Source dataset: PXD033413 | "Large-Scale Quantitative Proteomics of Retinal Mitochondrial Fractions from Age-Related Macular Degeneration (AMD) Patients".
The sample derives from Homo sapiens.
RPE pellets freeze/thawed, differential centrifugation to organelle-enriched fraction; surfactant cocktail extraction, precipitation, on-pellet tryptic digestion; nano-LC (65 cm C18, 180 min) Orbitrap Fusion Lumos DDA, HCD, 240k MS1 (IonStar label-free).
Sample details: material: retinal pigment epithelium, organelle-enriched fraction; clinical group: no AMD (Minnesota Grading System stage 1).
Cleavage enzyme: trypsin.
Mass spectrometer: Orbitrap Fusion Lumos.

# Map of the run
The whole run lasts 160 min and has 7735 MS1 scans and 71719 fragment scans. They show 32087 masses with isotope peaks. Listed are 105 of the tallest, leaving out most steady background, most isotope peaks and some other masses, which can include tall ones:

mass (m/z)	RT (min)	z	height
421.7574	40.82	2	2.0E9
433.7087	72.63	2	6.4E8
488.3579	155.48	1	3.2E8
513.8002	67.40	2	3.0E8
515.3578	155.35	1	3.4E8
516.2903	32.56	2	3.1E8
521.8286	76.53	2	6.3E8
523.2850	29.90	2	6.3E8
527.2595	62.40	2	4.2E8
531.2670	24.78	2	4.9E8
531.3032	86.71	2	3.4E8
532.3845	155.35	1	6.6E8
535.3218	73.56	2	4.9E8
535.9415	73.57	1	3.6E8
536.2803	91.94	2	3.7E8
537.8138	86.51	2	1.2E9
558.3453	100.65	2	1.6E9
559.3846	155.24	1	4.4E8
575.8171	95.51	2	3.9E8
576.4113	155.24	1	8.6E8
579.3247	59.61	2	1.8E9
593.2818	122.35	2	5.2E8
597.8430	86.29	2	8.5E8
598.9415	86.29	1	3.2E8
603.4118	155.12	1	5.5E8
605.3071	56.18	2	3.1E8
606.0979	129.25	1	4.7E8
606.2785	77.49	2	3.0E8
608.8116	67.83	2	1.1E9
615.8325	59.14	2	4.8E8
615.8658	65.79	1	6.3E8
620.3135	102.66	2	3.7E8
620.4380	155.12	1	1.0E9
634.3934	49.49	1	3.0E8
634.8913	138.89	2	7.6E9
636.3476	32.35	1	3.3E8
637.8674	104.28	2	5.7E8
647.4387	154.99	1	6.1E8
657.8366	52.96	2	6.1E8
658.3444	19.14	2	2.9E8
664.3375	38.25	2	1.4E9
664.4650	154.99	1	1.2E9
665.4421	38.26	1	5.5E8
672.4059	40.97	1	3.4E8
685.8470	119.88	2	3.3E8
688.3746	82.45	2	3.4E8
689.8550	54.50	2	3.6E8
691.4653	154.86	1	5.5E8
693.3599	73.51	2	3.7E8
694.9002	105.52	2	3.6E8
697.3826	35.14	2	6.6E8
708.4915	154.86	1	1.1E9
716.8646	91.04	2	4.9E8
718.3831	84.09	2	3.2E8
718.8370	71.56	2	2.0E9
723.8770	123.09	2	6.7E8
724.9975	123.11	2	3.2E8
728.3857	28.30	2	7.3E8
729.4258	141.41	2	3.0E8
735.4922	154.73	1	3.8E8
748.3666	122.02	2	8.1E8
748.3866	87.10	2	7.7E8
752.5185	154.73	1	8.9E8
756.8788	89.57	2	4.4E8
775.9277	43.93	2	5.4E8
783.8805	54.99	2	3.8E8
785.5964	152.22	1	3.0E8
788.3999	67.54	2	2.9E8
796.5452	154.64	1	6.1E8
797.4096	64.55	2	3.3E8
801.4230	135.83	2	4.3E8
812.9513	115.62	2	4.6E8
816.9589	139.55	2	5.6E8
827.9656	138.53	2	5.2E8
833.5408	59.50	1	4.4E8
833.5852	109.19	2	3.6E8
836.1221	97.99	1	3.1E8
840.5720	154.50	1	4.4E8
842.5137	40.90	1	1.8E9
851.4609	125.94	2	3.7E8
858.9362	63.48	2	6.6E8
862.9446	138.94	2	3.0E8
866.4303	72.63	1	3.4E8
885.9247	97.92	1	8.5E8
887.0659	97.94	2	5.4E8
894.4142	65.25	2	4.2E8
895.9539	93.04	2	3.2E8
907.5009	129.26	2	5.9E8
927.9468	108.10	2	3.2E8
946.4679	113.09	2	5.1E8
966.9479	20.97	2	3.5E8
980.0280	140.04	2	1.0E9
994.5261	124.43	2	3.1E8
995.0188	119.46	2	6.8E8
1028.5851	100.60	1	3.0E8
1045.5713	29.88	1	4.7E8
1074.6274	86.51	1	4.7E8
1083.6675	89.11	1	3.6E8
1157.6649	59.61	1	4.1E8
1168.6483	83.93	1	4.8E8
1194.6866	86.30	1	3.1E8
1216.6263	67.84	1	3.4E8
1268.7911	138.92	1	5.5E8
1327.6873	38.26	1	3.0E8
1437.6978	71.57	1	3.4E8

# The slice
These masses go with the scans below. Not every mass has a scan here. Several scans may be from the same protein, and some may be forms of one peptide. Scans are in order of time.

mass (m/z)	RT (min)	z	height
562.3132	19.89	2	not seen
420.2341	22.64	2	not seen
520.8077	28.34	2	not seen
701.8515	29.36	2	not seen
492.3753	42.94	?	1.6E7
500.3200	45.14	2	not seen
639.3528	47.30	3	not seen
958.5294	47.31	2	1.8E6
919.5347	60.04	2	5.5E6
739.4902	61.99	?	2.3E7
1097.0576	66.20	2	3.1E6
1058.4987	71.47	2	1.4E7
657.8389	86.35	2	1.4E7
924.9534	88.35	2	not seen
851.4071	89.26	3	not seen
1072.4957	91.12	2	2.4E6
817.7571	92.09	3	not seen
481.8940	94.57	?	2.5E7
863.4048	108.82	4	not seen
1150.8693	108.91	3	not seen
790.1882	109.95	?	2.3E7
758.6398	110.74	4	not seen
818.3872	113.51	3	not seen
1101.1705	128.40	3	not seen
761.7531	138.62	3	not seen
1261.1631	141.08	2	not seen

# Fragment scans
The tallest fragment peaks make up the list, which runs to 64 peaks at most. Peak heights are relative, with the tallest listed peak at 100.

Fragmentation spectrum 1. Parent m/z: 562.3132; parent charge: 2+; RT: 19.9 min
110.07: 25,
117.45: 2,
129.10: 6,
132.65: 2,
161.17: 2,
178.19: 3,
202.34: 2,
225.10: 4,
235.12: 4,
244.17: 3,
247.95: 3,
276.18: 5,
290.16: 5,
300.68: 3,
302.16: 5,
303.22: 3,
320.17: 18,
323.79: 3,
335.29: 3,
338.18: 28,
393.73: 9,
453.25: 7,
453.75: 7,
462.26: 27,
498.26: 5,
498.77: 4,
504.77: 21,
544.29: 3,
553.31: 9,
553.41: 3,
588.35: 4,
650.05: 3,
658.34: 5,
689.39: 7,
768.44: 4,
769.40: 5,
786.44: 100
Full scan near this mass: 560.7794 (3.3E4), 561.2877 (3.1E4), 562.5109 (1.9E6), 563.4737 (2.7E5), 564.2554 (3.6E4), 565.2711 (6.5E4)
Potential peptides:
1) LSHPTTSRPK (99%)
Matched peaks: 110.07 immonium H, 129.10 y1-H2O, 225.10 internal SH, 235.12 internal HP, 244.17 y2, 320.17 b3-H2O, 338.18 b3, 393.73 y7++, 453.25 y8-H2O++, 453.75 y8-H2O++ isotope, 462.26 y8++, 553.31 precursor-H2O++, 588.35 y5, 689.39 y6, 768.44 y7-H2O, 786.44 y7

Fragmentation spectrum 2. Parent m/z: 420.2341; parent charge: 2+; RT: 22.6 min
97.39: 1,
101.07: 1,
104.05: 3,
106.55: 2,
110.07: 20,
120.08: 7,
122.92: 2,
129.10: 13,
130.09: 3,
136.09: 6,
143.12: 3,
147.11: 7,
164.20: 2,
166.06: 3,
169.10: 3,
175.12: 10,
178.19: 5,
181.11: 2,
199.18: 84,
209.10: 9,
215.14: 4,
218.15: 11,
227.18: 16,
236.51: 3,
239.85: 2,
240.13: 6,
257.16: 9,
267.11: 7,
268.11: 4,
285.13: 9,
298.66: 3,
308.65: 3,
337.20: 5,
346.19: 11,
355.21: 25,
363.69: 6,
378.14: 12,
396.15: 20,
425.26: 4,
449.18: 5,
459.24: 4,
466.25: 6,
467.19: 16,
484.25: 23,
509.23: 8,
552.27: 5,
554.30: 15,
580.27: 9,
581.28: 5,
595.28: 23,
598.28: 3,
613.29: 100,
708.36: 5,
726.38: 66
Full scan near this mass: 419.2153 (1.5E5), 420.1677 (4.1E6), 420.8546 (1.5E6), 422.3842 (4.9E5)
Potential peptides:
1) LLEEHAK (99%)
Matched peaks: 110.07 immonium H, 129.10 y1-H2O, 130.09 y1-NH3, 147.11 y1, 181.11 internal HA-CO, 199.18 a2, 209.10 internal HA, 218.15 y2, 227.18 b2, 267.11 internal EH, 337.20 y3-H2O, 355.21 y3, 363.69 y6++, 378.14 internal EEH-H2O, 396.15 internal EEH, 466.25 y4-H2O, 467.19 internal EEHA, 484.25 y4, 509.23 internal LEEH, 595.28 y5-H2O, 613.29 y5, 708.36 y6-H2O, 726.38 y6

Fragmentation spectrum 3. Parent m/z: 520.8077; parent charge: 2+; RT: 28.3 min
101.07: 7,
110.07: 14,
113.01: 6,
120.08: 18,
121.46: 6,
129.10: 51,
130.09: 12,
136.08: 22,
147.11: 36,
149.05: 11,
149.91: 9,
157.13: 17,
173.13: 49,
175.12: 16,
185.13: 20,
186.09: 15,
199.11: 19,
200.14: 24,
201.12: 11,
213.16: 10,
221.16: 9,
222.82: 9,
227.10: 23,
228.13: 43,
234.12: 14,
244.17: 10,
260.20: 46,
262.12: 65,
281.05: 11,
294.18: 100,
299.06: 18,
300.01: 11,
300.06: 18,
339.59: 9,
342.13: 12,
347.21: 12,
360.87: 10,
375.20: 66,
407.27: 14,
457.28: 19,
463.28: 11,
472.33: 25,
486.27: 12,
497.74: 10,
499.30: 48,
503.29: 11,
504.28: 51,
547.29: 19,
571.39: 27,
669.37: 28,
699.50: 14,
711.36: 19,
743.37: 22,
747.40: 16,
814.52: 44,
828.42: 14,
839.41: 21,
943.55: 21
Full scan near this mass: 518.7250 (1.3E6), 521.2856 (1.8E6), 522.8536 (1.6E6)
Potential peptides:
1) PEDKVILAR (99%)
Matched peaks: 175.12 y1, 199.11 a2, 227.10 b2, 342.13 b3, 463.28 y8-H2O++, 472.33 y4, 571.39 y5, 699.50 y6, 814.52 y7, 943.55 y8

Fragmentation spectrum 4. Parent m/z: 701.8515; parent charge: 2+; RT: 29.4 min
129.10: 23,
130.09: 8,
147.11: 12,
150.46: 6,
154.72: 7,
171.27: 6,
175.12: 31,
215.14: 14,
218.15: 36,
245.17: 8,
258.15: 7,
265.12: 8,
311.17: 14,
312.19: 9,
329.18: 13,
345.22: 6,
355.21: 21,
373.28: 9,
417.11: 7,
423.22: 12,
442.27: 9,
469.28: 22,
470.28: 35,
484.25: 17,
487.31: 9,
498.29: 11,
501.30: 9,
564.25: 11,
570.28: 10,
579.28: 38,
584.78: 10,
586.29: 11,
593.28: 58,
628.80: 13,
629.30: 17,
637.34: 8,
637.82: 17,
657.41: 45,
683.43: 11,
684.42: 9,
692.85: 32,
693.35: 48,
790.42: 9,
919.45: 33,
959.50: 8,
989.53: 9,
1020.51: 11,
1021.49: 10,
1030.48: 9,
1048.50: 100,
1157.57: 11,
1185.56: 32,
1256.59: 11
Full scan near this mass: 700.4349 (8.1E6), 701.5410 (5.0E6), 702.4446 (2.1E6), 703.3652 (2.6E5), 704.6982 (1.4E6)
Against scan 2, this peptide measures about 563.23 Da heavier. Recurring here: scan 2's y1, y2, y3 and y4. Shifted by that mass: scan 2's b2 to 790.42 (b6 here).
Potential peptides:
1) EYDRLLEEHAK (99%)
Matched peaks: 129.10 y1-H2O, 130.09 y1-NH3, 147.11 y1, 218.15 y2, 265.12 a2, 355.21 y3, 484.25 y4, 498.29 y8++, 564.25 b4, 593.28 b9++, 628.80 b10++, 629.30 b10++ isotope, 637.34 y10++, 692.85 precursor-H2O++, 693.35 precursor-NH3++, 790.42 b6, 919.45 b7, 1020.51 a8, 1030.48 b8-H2O, 1048.50 b8, 1157.57 a9, 1185.56 b9, 1256.59 b10

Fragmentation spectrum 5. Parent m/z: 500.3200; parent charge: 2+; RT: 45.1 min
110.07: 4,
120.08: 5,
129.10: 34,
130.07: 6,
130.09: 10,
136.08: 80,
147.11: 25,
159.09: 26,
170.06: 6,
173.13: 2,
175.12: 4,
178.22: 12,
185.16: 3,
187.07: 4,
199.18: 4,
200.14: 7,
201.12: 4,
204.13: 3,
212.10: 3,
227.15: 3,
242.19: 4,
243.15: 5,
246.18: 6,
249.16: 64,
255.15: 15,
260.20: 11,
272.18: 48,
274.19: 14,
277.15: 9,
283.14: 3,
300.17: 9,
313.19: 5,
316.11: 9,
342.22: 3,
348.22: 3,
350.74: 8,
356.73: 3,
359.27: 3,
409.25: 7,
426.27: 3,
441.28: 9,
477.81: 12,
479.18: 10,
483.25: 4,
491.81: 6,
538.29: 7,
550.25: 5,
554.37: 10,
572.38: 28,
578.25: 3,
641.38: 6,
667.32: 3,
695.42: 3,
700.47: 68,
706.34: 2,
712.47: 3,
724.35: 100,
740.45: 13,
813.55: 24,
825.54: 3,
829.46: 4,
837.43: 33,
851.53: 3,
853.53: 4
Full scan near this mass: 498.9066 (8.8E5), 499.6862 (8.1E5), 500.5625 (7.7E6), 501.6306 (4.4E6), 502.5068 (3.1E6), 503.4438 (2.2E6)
Potential peptides:
1) WLKGGVVLK (99%)
Matched peaks: 129.10 y1-H2O, 130.09 y1-NH3, 147.11 y1, 159.09 immonium W, 242.19 y2-H2O, 243.15 b4++, 260.20 y2, 272.18 a2, 300.17 b2, 313.19 internal GGVV, 350.74 y7++, 359.27 y3, 491.81 precursor-NH3++, 572.38 y6, 641.38 b6, 700.47 y7, 740.45 b7, 813.55 y8, 825.54 a8, 853.53 b8
Probably co-isolated: YLGEEYVK [z=2] - 246.18 y2, 277.15 b2, 409.25 y3, 538.29 y4, 724.35 y6, 837.43 y7

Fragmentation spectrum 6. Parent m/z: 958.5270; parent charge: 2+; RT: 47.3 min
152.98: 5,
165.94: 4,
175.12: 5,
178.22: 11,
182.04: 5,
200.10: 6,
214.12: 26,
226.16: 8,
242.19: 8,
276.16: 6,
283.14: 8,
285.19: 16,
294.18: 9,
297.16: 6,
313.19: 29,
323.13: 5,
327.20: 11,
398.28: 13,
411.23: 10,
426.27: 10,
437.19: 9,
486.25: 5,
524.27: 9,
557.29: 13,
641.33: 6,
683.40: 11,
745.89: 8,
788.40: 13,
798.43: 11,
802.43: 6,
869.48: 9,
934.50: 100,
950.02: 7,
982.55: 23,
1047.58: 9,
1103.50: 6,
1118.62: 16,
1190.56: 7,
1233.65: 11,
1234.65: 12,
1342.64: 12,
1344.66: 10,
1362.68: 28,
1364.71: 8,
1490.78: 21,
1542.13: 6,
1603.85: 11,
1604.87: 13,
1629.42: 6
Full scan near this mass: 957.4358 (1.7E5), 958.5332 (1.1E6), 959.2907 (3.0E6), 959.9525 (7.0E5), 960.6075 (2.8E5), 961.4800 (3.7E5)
Potential peptides:
1) GGVVLKEDALPGQKTEFK (99%)
Matched peaks: 214.12 b3, 242.19 internal LK, 283.14 internal PGQ, 285.19 a4, 294.18 y2, 313.19 b4, 398.28 a5, 411.23 internal PGQK, 426.27 b5, 486.25 internal LKED, 524.27 y4, 641.33 internal PGQKTE, 683.40 b7, 745.89 y13++, 798.43 b8, 802.43 y14++, 869.48 b9, 934.50 y8, 950.02 precursor-NH3++, 982.55 b10, 1047.58 y9, 1118.62 y10, 1233.65 y11, 1234.65 y11 isotope, 1344.66 y12-H2O, 1362.68 y12, 1490.78 y13, 1603.85 y14, 1604.87 b16-H2O

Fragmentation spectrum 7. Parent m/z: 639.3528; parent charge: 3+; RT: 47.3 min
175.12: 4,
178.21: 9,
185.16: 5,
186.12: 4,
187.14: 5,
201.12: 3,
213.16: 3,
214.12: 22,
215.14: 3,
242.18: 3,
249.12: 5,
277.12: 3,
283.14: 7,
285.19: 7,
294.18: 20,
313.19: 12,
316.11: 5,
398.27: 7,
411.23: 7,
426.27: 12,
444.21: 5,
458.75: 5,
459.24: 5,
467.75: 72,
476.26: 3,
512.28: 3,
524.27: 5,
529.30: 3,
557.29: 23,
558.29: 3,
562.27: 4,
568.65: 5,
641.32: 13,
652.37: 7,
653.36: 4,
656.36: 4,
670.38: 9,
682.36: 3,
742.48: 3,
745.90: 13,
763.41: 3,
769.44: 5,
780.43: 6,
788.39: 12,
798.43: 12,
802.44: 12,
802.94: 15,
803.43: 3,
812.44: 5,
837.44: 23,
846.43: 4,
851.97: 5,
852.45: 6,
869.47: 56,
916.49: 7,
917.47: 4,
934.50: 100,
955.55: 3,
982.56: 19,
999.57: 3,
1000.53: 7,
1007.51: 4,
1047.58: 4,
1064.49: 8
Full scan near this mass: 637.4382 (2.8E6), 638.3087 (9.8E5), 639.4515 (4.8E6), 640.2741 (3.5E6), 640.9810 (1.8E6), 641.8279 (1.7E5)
Same neutral mass as scan 6, in a different charge state and at about the same time. The peaks in common include scan 6's b9, b10, y2, y4, y8, y9, y13++ and y14++.
Potential peptides:
1) GGVVLKEDALPGQKTEFK (99%)
Matched peaks: 185.16 internal VL-CO, 186.12 a3, 213.16 internal VL, 214.12 b3, 242.18 internal LK, 249.12 internal EF-CO, 277.12 internal EF, 283.14 internal PGQ, 285.19 a4, 294.18 y2, 313.19 b4, 316.11 internal EDA, 398.27 a5, 411.23 internal PGQK, 426.27 b5, 444.21 internal KEDA, 458.75 y8-H2O++, 459.24 y8-NH3++, 467.75 y8++, 512.28 internal PGQKT, 524.27 y4, 641.32 internal PGQKTE, 652.37 y5, 745.90 y13++, 780.43 y6, 798.43 b8, 802.44 y14++, 802.94 b16-H2O++, 803.43 b16-NH3++, 837.44 y7, 851.97 y15++, 852.45 b9-NH3, 869.47 b9, 916.49 y8-H2O, 917.47 y8-NH3, 934.50 y8, 982.56 b10, 1047.58 y9

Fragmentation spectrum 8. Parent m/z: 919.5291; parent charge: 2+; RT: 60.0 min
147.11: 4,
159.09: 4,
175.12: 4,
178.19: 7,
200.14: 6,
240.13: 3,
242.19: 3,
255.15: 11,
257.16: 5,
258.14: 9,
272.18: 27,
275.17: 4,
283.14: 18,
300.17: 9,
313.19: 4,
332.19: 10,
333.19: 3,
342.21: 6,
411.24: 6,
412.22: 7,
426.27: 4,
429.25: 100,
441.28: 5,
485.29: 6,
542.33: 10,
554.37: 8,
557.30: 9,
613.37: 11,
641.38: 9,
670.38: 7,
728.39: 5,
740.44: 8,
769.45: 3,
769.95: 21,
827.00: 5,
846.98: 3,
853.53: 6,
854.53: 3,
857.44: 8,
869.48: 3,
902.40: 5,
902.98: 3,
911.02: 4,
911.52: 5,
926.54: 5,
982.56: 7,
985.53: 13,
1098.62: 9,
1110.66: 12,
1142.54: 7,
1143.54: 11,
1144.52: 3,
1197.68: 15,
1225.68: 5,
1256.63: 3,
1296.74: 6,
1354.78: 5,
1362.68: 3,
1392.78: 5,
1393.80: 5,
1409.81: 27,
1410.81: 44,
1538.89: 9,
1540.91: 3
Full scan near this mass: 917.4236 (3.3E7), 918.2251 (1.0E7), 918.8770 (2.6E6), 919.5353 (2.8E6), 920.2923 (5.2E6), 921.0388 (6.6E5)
Against scan 5, this peptide measures about 838.42 Da heavier. The peaks in common include scan 5's b2, b6, b7, b8 and y1. Moved by the same mass, divided by the ion's charge: scan 5's y2 to 1098.62 (y10 here), y3 to 1197.68 (y11 here), y6 to 1410.81 (y14 here), y7 to 1538.89 (y15 here), y7++ to 769.95 (y15++ here).
Potential peptides:
1) WLKGGVVLKEDALPGQK (99%)
Matched peaks: 147.11 y1, 159.09 immonium W, 242.19 internal LK, 257.16 y2-H2O, 258.14 y2-NH3, 272.18 a2, 275.17 y2, 283.14 internal PGQ, 300.17 b2, 313.19 internal GGVV, 332.19 y3, 342.21 internal KGGV, 411.24 b3-NH3, 412.22 y4-NH3, 429.25 y4, 485.29 b4, 542.33 y5, 613.37 y6, 641.38 b6, 728.39 y7, 740.44 b7, 769.95 y15++, 853.53 b8, 857.44 y8, 911.02 precursor-NH3++, 911.52 precursor-NH3++ isotope, 985.53 y9, 1098.62 y10, 1110.66 b10, 1197.68 y11, 1225.68 b11, 1296.74 b12, 1392.78 b13-NH3, 1393.80 y14-NH3, 1409.81 b13, 1410.81 y14, 1538.89 y15

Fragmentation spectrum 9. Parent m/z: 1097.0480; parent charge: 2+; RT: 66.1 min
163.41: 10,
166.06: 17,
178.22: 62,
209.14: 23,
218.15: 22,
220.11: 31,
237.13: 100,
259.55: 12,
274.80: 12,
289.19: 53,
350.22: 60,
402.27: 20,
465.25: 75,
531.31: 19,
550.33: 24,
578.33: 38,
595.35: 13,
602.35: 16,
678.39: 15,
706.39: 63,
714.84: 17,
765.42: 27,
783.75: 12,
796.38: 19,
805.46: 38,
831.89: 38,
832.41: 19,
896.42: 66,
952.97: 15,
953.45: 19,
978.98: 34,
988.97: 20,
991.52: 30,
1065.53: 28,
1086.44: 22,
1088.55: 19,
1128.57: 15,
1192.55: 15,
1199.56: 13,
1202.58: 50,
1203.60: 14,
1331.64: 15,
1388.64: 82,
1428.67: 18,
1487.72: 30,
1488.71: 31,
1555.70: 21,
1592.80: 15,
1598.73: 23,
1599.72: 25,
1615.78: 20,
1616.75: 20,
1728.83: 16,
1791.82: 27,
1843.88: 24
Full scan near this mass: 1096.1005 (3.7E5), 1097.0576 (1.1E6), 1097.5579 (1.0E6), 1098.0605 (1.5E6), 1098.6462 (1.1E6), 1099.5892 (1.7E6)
Potential peptides:
1) VHLDIQVGEHANDYAEIAAK (99%)
Matched peaks: 209.14 a2, 218.15 y2, 237.13 b2, 289.19 y3, 350.22 b3, 402.27 y4, 465.25 b4, 531.31 y5, 550.33 a5, 578.33 b5, 602.35 y6, 706.39 b6, 714.84 b13++, 765.42 y7, 796.38 b14++, 805.46 b7, 831.89 b15++, 896.42 b16++, 952.97 b17++, 978.98 y18++, 991.52 b9, 1065.53 y10, 1088.55 precursor-NH3++, 1128.57 b10, 1202.58 y11, 1331.64 y12, 1388.64 y13, 1428.67 b13, 1487.72 y14, 1598.73 y15-NH3, 1615.78 y15, 1728.83 y16, 1791.82 b16, 1843.88 y17

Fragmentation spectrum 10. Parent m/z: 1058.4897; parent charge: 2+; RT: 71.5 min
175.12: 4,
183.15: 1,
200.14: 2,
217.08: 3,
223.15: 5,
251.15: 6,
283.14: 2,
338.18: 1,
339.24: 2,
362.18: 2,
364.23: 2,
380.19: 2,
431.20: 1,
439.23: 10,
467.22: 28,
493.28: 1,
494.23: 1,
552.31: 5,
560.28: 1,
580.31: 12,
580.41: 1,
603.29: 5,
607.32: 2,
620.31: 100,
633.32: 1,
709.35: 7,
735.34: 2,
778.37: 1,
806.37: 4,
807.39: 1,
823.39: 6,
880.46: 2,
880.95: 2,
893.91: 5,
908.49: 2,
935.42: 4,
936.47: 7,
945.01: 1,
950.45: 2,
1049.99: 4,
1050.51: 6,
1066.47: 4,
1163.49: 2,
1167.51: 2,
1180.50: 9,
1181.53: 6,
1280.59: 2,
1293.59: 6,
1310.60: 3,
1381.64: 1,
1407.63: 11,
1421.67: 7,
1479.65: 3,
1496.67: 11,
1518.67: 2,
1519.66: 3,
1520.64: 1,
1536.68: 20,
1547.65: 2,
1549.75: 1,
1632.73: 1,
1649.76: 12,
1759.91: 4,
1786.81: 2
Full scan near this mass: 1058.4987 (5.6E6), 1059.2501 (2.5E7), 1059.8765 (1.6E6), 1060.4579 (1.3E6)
Potential peptides:
1) SELHIENLNMEADPGQYR (99%)
Matched peaks: 175.12 y1, 217.08 b2, 223.15 internal LH-CO, 251.15 internal LH, 283.14 internal PGQ, 338.18 y2, 364.23 internal LHI, 380.19 internal ELH, 439.23 a4, 467.22 b4, 493.28 internal ELHI, 494.23 internal HIEN, 552.31 a5, 580.31 b5, 603.29 y5-NH3, 620.31 y5, 709.35 b6, 735.34 y6, 806.37 y7, 823.39 b7, 893.91 y15++, 908.49 a8, 935.42 y8, 936.47 b8, 950.45 y16++, 1066.47 y9, 1180.50 y10, 1293.59 y11, 1310.60 b11, 1381.64 b12, 1407.63 y12, 1479.65 b13-NH3, 1496.67 b13, 1518.67 y13-H2O, 1519.66 y13-H2O isotope, 1536.68 y13, 1632.73 b15-H2O, 1649.76 y14, 1786.81 y15

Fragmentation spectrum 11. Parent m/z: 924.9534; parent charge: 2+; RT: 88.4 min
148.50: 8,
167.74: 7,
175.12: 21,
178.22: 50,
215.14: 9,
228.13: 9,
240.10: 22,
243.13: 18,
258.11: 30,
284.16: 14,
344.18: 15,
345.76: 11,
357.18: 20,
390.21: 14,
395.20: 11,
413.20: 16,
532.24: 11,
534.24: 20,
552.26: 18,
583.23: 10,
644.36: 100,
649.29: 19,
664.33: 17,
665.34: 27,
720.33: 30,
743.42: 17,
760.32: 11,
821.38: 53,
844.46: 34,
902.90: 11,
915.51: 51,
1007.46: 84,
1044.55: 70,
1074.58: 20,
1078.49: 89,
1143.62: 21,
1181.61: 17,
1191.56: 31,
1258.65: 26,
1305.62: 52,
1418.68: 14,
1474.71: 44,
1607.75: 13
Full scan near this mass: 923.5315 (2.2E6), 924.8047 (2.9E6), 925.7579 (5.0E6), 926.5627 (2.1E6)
Potential peptides:
1) SSTVSEDVEATVPMLQR (99%)
Matched peaks: 175.12 y1, 258.11 b3-H2O, 357.18 b4-H2O, 644.36 y5, 743.42 y6, 844.46 y7, 915.51 y8, 1044.55 y9, 1143.62 y10, 1258.65 y11, 1474.71 y13

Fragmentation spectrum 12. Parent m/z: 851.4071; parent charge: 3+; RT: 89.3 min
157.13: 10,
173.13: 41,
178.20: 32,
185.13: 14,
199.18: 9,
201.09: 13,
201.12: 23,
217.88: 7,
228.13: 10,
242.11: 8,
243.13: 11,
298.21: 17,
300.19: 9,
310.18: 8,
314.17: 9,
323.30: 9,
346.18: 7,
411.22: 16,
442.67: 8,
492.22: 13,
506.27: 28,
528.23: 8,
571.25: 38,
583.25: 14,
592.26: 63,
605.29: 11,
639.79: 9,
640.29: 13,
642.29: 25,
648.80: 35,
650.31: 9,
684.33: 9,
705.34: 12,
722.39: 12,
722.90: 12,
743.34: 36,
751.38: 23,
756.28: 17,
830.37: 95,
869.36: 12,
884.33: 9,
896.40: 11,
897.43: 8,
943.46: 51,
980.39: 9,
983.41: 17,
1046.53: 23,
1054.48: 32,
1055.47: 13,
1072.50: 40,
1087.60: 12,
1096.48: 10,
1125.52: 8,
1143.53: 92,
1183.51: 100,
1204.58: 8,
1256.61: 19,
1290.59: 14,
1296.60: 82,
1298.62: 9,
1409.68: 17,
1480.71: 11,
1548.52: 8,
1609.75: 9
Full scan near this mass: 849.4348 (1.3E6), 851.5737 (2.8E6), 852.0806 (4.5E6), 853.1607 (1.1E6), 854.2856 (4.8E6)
Potential peptides:
1) SIVQGC[Carbamidomethyl]HNSAELIAEISTAC[Carbamidomethyl]TYK (99%)
Matched peaks: 173.13 a2, 201.09 internal AE, 201.12 b2, 228.13 internal VQ, 243.13 internal EL, 300.19 b3, 310.18 y2, 314.17 internal AEL, 411.22 y3, 492.22 b9++, 528.23 y9-NH3++, 571.25 y4, 583.25 b11-H2O++, 592.26 b11++, 639.79 b12-H2O++, 640.29 b12-NH3++, 642.29 y5, 648.80 b12++, 705.34 b13++, 743.34 y6, 830.37 y7, 896.40 b8, 943.46 y8, 1054.48 b10, 1055.47 y9-NH3, 1072.50 y9, 1125.52 y10-H2O, 1143.53 y10, 1183.51 b11, 1256.61 y11, 1296.60 b12, 1409.68 b13, 1480.71 b14, 1609.75 b15
Probably co-isolated: AIILDEPTAGVDPYAR [z=2] - 185.13 b2, 298.21 b3, 506.27 y4, 1046.53 y10, 1290.59 y12

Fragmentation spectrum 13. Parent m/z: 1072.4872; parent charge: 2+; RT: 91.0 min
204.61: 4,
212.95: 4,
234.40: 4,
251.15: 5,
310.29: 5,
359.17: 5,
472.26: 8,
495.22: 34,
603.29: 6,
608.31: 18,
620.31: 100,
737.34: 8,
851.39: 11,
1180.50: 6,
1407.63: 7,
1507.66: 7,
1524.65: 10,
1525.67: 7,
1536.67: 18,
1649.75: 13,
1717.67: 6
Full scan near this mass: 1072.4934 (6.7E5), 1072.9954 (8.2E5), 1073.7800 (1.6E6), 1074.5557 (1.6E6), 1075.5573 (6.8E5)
Potential peptides:
1) [Formyl]-SELHIENLNMEADPGQYR (20%)
2) S[Formyl]ELHIENLNMEADPGQYR (15%)
Positional isomers that this scan does not fully resolve.
Matched peaks, taking the likeliest candidate: 251.15 internal LH, 495.22 b4, 603.29 y5-NH3, 608.31 b5, 620.31 y5, 737.34 b6, 851.39 b7, 1180.50 y10, 1407.63 y12, 1507.66 b13-NH3, 1524.65 b13, 1536.67 y13, 1649.75 y14

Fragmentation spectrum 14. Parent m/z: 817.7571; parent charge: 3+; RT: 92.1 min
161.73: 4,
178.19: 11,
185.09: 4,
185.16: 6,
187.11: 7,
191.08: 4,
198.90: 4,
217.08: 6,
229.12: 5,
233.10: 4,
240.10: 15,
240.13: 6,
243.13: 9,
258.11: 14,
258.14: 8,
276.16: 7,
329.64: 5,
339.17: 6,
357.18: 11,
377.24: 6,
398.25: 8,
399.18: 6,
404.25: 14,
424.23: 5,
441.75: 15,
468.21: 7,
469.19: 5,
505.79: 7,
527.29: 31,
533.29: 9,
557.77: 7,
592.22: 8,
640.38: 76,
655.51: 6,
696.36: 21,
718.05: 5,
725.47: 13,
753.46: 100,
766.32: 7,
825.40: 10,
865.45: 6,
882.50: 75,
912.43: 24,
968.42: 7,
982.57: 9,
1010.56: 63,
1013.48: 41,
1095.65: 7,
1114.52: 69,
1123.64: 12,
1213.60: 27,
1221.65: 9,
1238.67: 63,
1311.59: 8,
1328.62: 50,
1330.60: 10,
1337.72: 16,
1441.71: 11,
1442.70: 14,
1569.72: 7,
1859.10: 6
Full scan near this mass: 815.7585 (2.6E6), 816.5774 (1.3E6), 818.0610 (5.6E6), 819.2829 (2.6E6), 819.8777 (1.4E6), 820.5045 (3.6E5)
Potential peptides:
1) RIQEIIEQLDVTTSEYEKEK (99%)
Matched peaks: 217.08 internal SE, 229.12 internal LD, 240.10 internal QE-H2O, 243.13 internal EI, 258.11 internal QE, 258.14 y2-H2O, 276.16 y2, 357.18 internal QLD, 377.24 b6++, 398.25 b3, 404.25 y3, 441.75 b7++, 505.79 b8++, 527.29 b4, 533.29 y4, 557.77 y9++, 640.38 b5, 696.36 y5, 725.47 a6, 753.46 b6, 825.40 y6, 882.50 b7, 912.43 y7, 1010.56 b8, 1013.48 y8, 1095.65 a9, 1114.52 y9, 1123.64 b9, 1213.60 y10, 1221.65 b10-NH3, 1238.67 b10, 1311.59 y11-NH3, 1328.62 y11, 1441.71 y12, 1442.70 y12 isotope

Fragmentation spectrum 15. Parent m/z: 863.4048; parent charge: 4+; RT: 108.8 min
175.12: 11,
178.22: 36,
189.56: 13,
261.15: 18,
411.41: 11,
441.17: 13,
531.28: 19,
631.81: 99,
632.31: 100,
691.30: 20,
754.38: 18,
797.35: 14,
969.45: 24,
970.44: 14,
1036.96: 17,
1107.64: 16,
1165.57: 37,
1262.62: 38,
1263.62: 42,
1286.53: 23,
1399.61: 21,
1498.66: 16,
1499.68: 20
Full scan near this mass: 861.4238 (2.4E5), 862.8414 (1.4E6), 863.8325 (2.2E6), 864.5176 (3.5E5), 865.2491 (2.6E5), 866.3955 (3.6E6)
Potential peptides:
1) SSEHINEGETAMLVC[Carbamidomethyl]KSESVPPVTDWAWYK (90%)
Matched peaks: 441.17 b4, 631.81 y10++, 632.31 y10++ isotope, 691.30 b13-H2O++, 797.35 b7, 969.45 y7, 1036.96 b19-NH3++, 1165.57 y9, 1262.62 y10, 1263.62 y10 isotope, 1286.53 b12, 1399.61 b13, 1498.66 b14

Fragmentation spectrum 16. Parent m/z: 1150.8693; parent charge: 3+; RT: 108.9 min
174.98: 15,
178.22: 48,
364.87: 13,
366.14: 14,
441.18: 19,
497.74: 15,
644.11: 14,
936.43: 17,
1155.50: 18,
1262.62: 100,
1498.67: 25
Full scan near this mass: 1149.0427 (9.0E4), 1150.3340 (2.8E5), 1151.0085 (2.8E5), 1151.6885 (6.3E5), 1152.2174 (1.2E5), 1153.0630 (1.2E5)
Potential peptides:
1) SSEHINEGETAMLVC[Carbamidomethyl]KSESVPPVTDWAWYK (60%)
Matched peaks: 441.18 b4, 1155.50 b11, 1262.62 y10, 1498.67 b14

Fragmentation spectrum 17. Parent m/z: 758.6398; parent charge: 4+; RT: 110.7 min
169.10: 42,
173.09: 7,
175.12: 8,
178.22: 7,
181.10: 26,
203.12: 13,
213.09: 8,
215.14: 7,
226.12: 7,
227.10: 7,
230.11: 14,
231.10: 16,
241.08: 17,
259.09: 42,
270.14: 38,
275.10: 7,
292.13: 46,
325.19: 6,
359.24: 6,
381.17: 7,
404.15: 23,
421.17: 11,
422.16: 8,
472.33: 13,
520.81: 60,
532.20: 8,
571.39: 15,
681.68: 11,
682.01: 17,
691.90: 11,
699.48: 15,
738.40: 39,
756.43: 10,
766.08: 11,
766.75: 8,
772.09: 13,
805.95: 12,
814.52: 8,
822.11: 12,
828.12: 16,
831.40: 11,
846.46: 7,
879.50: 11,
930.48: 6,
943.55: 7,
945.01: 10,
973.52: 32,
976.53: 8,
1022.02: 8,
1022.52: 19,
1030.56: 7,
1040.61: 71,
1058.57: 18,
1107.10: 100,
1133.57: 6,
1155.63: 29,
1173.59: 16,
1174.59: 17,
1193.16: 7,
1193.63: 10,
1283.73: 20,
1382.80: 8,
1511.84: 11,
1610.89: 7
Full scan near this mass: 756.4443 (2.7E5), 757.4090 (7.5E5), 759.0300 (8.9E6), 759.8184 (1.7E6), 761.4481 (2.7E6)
Relative to scan 3, the neutral mass is about 1990.93 Da heavier. Shared peaks include that scan's y1, y4, y5, y6, y7 and y8.
Potential peptides:
1) EEYQPATPGLGMFVEVKDPEDKVILAR (99%)
Matched peaks: 169.10 internal PA, 173.09 internal AT, 175.12 y1, 213.09 internal DP, 226.12 internal QP, 227.10 internal PE, 231.10 a2, 241.08 b2-H2O, 259.09 b2, 270.14 internal PAT, 292.13 internal YQ, 325.19 internal PGLG, 359.24 y3, 404.15 b3-H2O, 421.17 internal EYQ, 422.16 b3, 472.33 y4, 520.81 y9++, 532.20 b4-H2O, 571.39 y5, 691.90 y12++, 699.48 y6, 738.40 y20+++, 756.43 y13++, 772.09 y21+++, 805.95 y14++, 814.52 y7, 828.12 y23+++, 879.50 y15++, 943.55 y8, 945.01 y16++, 973.52 y17++, 1040.61 y9, 1058.57 y19++, 1107.10 y20++, 1155.63 y10, 1193.16 y22++, 1283.73 y11, 1382.80 y12, 1511.84 y13, 1610.89 y14

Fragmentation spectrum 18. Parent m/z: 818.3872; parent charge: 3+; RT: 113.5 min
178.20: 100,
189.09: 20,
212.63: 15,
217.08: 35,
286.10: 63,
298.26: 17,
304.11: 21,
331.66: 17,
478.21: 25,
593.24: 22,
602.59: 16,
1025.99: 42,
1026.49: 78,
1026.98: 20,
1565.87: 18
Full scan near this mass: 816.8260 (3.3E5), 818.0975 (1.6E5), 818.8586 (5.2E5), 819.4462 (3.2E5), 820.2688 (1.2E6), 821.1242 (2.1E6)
Potential peptides:
1) SESVPPVTDWAWYKITDSEDK (90%)
Matched peaks: 189.09 a2, 217.08 b2, 286.10 b3-H2O, 304.11 b3, 478.21 y4, 593.24 y5, 1025.99 y17++, 1026.49 y17++ isotope

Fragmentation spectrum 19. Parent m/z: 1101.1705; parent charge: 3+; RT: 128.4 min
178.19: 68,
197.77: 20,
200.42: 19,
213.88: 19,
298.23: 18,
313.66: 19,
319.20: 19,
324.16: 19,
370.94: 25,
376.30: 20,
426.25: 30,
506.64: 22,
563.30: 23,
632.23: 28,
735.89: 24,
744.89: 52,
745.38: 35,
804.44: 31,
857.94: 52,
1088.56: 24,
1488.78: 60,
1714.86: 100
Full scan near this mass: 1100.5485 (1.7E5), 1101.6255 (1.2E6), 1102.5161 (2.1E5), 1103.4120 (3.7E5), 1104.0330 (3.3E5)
Potential peptides:
1) SDDQWGEYSC[Carbamidomethyl]VFLPEPMGTANIQLHGPPR (60%)
Matched peaks: 324.16 internal PEP, 426.25 y4, 563.30 y5, 632.23 b5, 735.89 y14-H2O++, 744.89 y14++, 804.44 y7, 857.94 y16++, 1488.78 y14, 1714.86 y16

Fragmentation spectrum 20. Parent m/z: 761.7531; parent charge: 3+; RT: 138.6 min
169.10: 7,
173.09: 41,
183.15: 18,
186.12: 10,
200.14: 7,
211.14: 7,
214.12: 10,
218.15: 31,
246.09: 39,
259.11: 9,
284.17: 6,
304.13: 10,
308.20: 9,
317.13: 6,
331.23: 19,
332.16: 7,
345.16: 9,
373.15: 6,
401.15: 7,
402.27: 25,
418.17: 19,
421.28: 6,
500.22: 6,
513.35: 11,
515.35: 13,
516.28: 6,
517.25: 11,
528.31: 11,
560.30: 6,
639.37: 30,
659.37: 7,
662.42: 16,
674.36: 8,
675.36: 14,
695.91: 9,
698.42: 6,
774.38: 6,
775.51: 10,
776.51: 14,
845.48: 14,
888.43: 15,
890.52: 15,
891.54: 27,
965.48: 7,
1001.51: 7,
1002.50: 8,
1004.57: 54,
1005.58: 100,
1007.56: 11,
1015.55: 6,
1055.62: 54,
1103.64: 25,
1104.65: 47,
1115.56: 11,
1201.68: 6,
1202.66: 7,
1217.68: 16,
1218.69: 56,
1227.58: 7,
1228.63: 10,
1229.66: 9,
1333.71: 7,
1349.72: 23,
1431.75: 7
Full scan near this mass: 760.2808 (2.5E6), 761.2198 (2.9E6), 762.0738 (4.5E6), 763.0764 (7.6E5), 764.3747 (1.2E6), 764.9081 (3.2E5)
Potential peptides:
1) APYIASGNNLNIPIFSTLIHK (99%)
Matched peaks: 169.10 b2, 284.17 y2, 332.16 b3, 516.28 b5, 528.31 y9++, 698.42 y6, 774.38 b8, 845.48 y7, 888.43 b9, 1001.51 b10, 1055.62 y9, 1115.56 b11, 1228.63 b12
Probably co-isolated: TAMNVNDLFLAIAK [z=2] - 173.09 b2, 218.15 y2, 304.13 b3, 331.23 y3, 402.27 y4, 418.17 b4, 515.35 y5, 517.25 b5, 662.42 y6, 775.51 y7, 1004.57 y9, 1103.64 y10

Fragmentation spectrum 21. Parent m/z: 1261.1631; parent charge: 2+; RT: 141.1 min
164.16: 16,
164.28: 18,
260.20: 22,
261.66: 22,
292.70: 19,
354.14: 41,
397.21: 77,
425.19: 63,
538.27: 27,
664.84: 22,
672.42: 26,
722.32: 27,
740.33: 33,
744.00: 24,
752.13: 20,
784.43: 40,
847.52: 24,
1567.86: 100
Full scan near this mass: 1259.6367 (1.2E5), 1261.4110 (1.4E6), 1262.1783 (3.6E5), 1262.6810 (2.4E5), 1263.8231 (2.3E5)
Potential peptides:
1) C[Pyro-carbamidomethyl]IPALDSLTPANEDQKIGIEIIK (35%)
Matched peaks: 260.20 y2, 354.14 b3, 397.21 internal PALD, 425.19 b4, 538.27 b5, 672.42 y6, 722.32 b7-H2O, 740.33 b7, 784.43 y14++, 1567.86 y14

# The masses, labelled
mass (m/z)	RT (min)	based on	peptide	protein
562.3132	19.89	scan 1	LSHPTTSRPK	SH3KBP1
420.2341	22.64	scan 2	LLEEHAK	BCAP31
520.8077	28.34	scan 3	PEDKVILAR	TMED9
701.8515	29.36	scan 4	EYDRLLEEHAK	BCAP31
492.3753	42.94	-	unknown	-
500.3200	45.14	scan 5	WLKGGVVLK	BSG
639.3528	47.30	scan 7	GGVVLKEDALPGQKTEFK	BSG
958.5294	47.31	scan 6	GGVVLKEDALPGQKTEFK	BSG
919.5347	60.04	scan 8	WLKGGVVLKEDALPGQK	BSG
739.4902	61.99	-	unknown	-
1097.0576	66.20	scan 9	VHLDIQVGEHANDYAEIAAK	TMED9
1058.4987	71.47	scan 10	SELHIENLNMEADPGQYR	BSG
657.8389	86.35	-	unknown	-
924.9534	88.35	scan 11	SSTVSEDVEATVPMLQR	LRRC8A
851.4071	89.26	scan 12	SIVQGC[Carbamidomethyl]HNSAELIAEISTAC[Carbamidomethyl]TYK	SNTB1
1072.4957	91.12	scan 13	[Formyl]-SELHIENLNMEADPGQYR (only a guess)	BSG, if the peptide is right
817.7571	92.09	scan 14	RIQEIIEQLDVTTSEYEKEK	HSPD1
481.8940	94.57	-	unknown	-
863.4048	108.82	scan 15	SSEHINEGETAMLVC[Carbamidomethyl]KSESVPPVTDWAWYK	BSG
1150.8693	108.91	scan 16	SSEHINEGETAMLVC[Carbamidomethyl]KSESVPPVTDWAWYK (uncertain)	BSG, if the peptide is right
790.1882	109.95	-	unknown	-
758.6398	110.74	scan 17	EEYQPATPGLGMFVEVKDPEDKVILAR	TMED9
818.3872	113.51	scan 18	SESVPPVTDWAWYKITDSEDK	BSG
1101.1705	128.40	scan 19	SDDQWGEYSC[Carbamidomethyl]VFLPEPMGTANIQLHGPPR (uncertain)	BSG, if the peptide is right
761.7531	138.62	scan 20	APYIASGNNLNIPIFSTLIHK	GPAM
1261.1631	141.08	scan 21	C[Pyro-carbamidomethyl]IPALDSLTPANEDQKIGIEIIK (only a guess)	HSPD1, if the peptide is right

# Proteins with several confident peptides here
- Scans 2 and 4: 2 peptides of B-cell receptor-associated protein 31 (BCAP31, P51572). These scans cover residues 222-232 of its 246 residues.
- Scans 3, 9 and 17: 3 peptides of Transmembrane emp24 domain-containing protein 9 (TMED9, Q9BVK6). These scans cover residues 74-100 and 139-158 of its 235 residues.
- Scans 5, 6, 7, 8, 10, 15 and 18: 6 peptides of Basigin (BSG, P35613). These scans cover residues 171-191, 228-264 and 283-300 of its 385 residues. Scans 13, 16 and 19 may belong here too.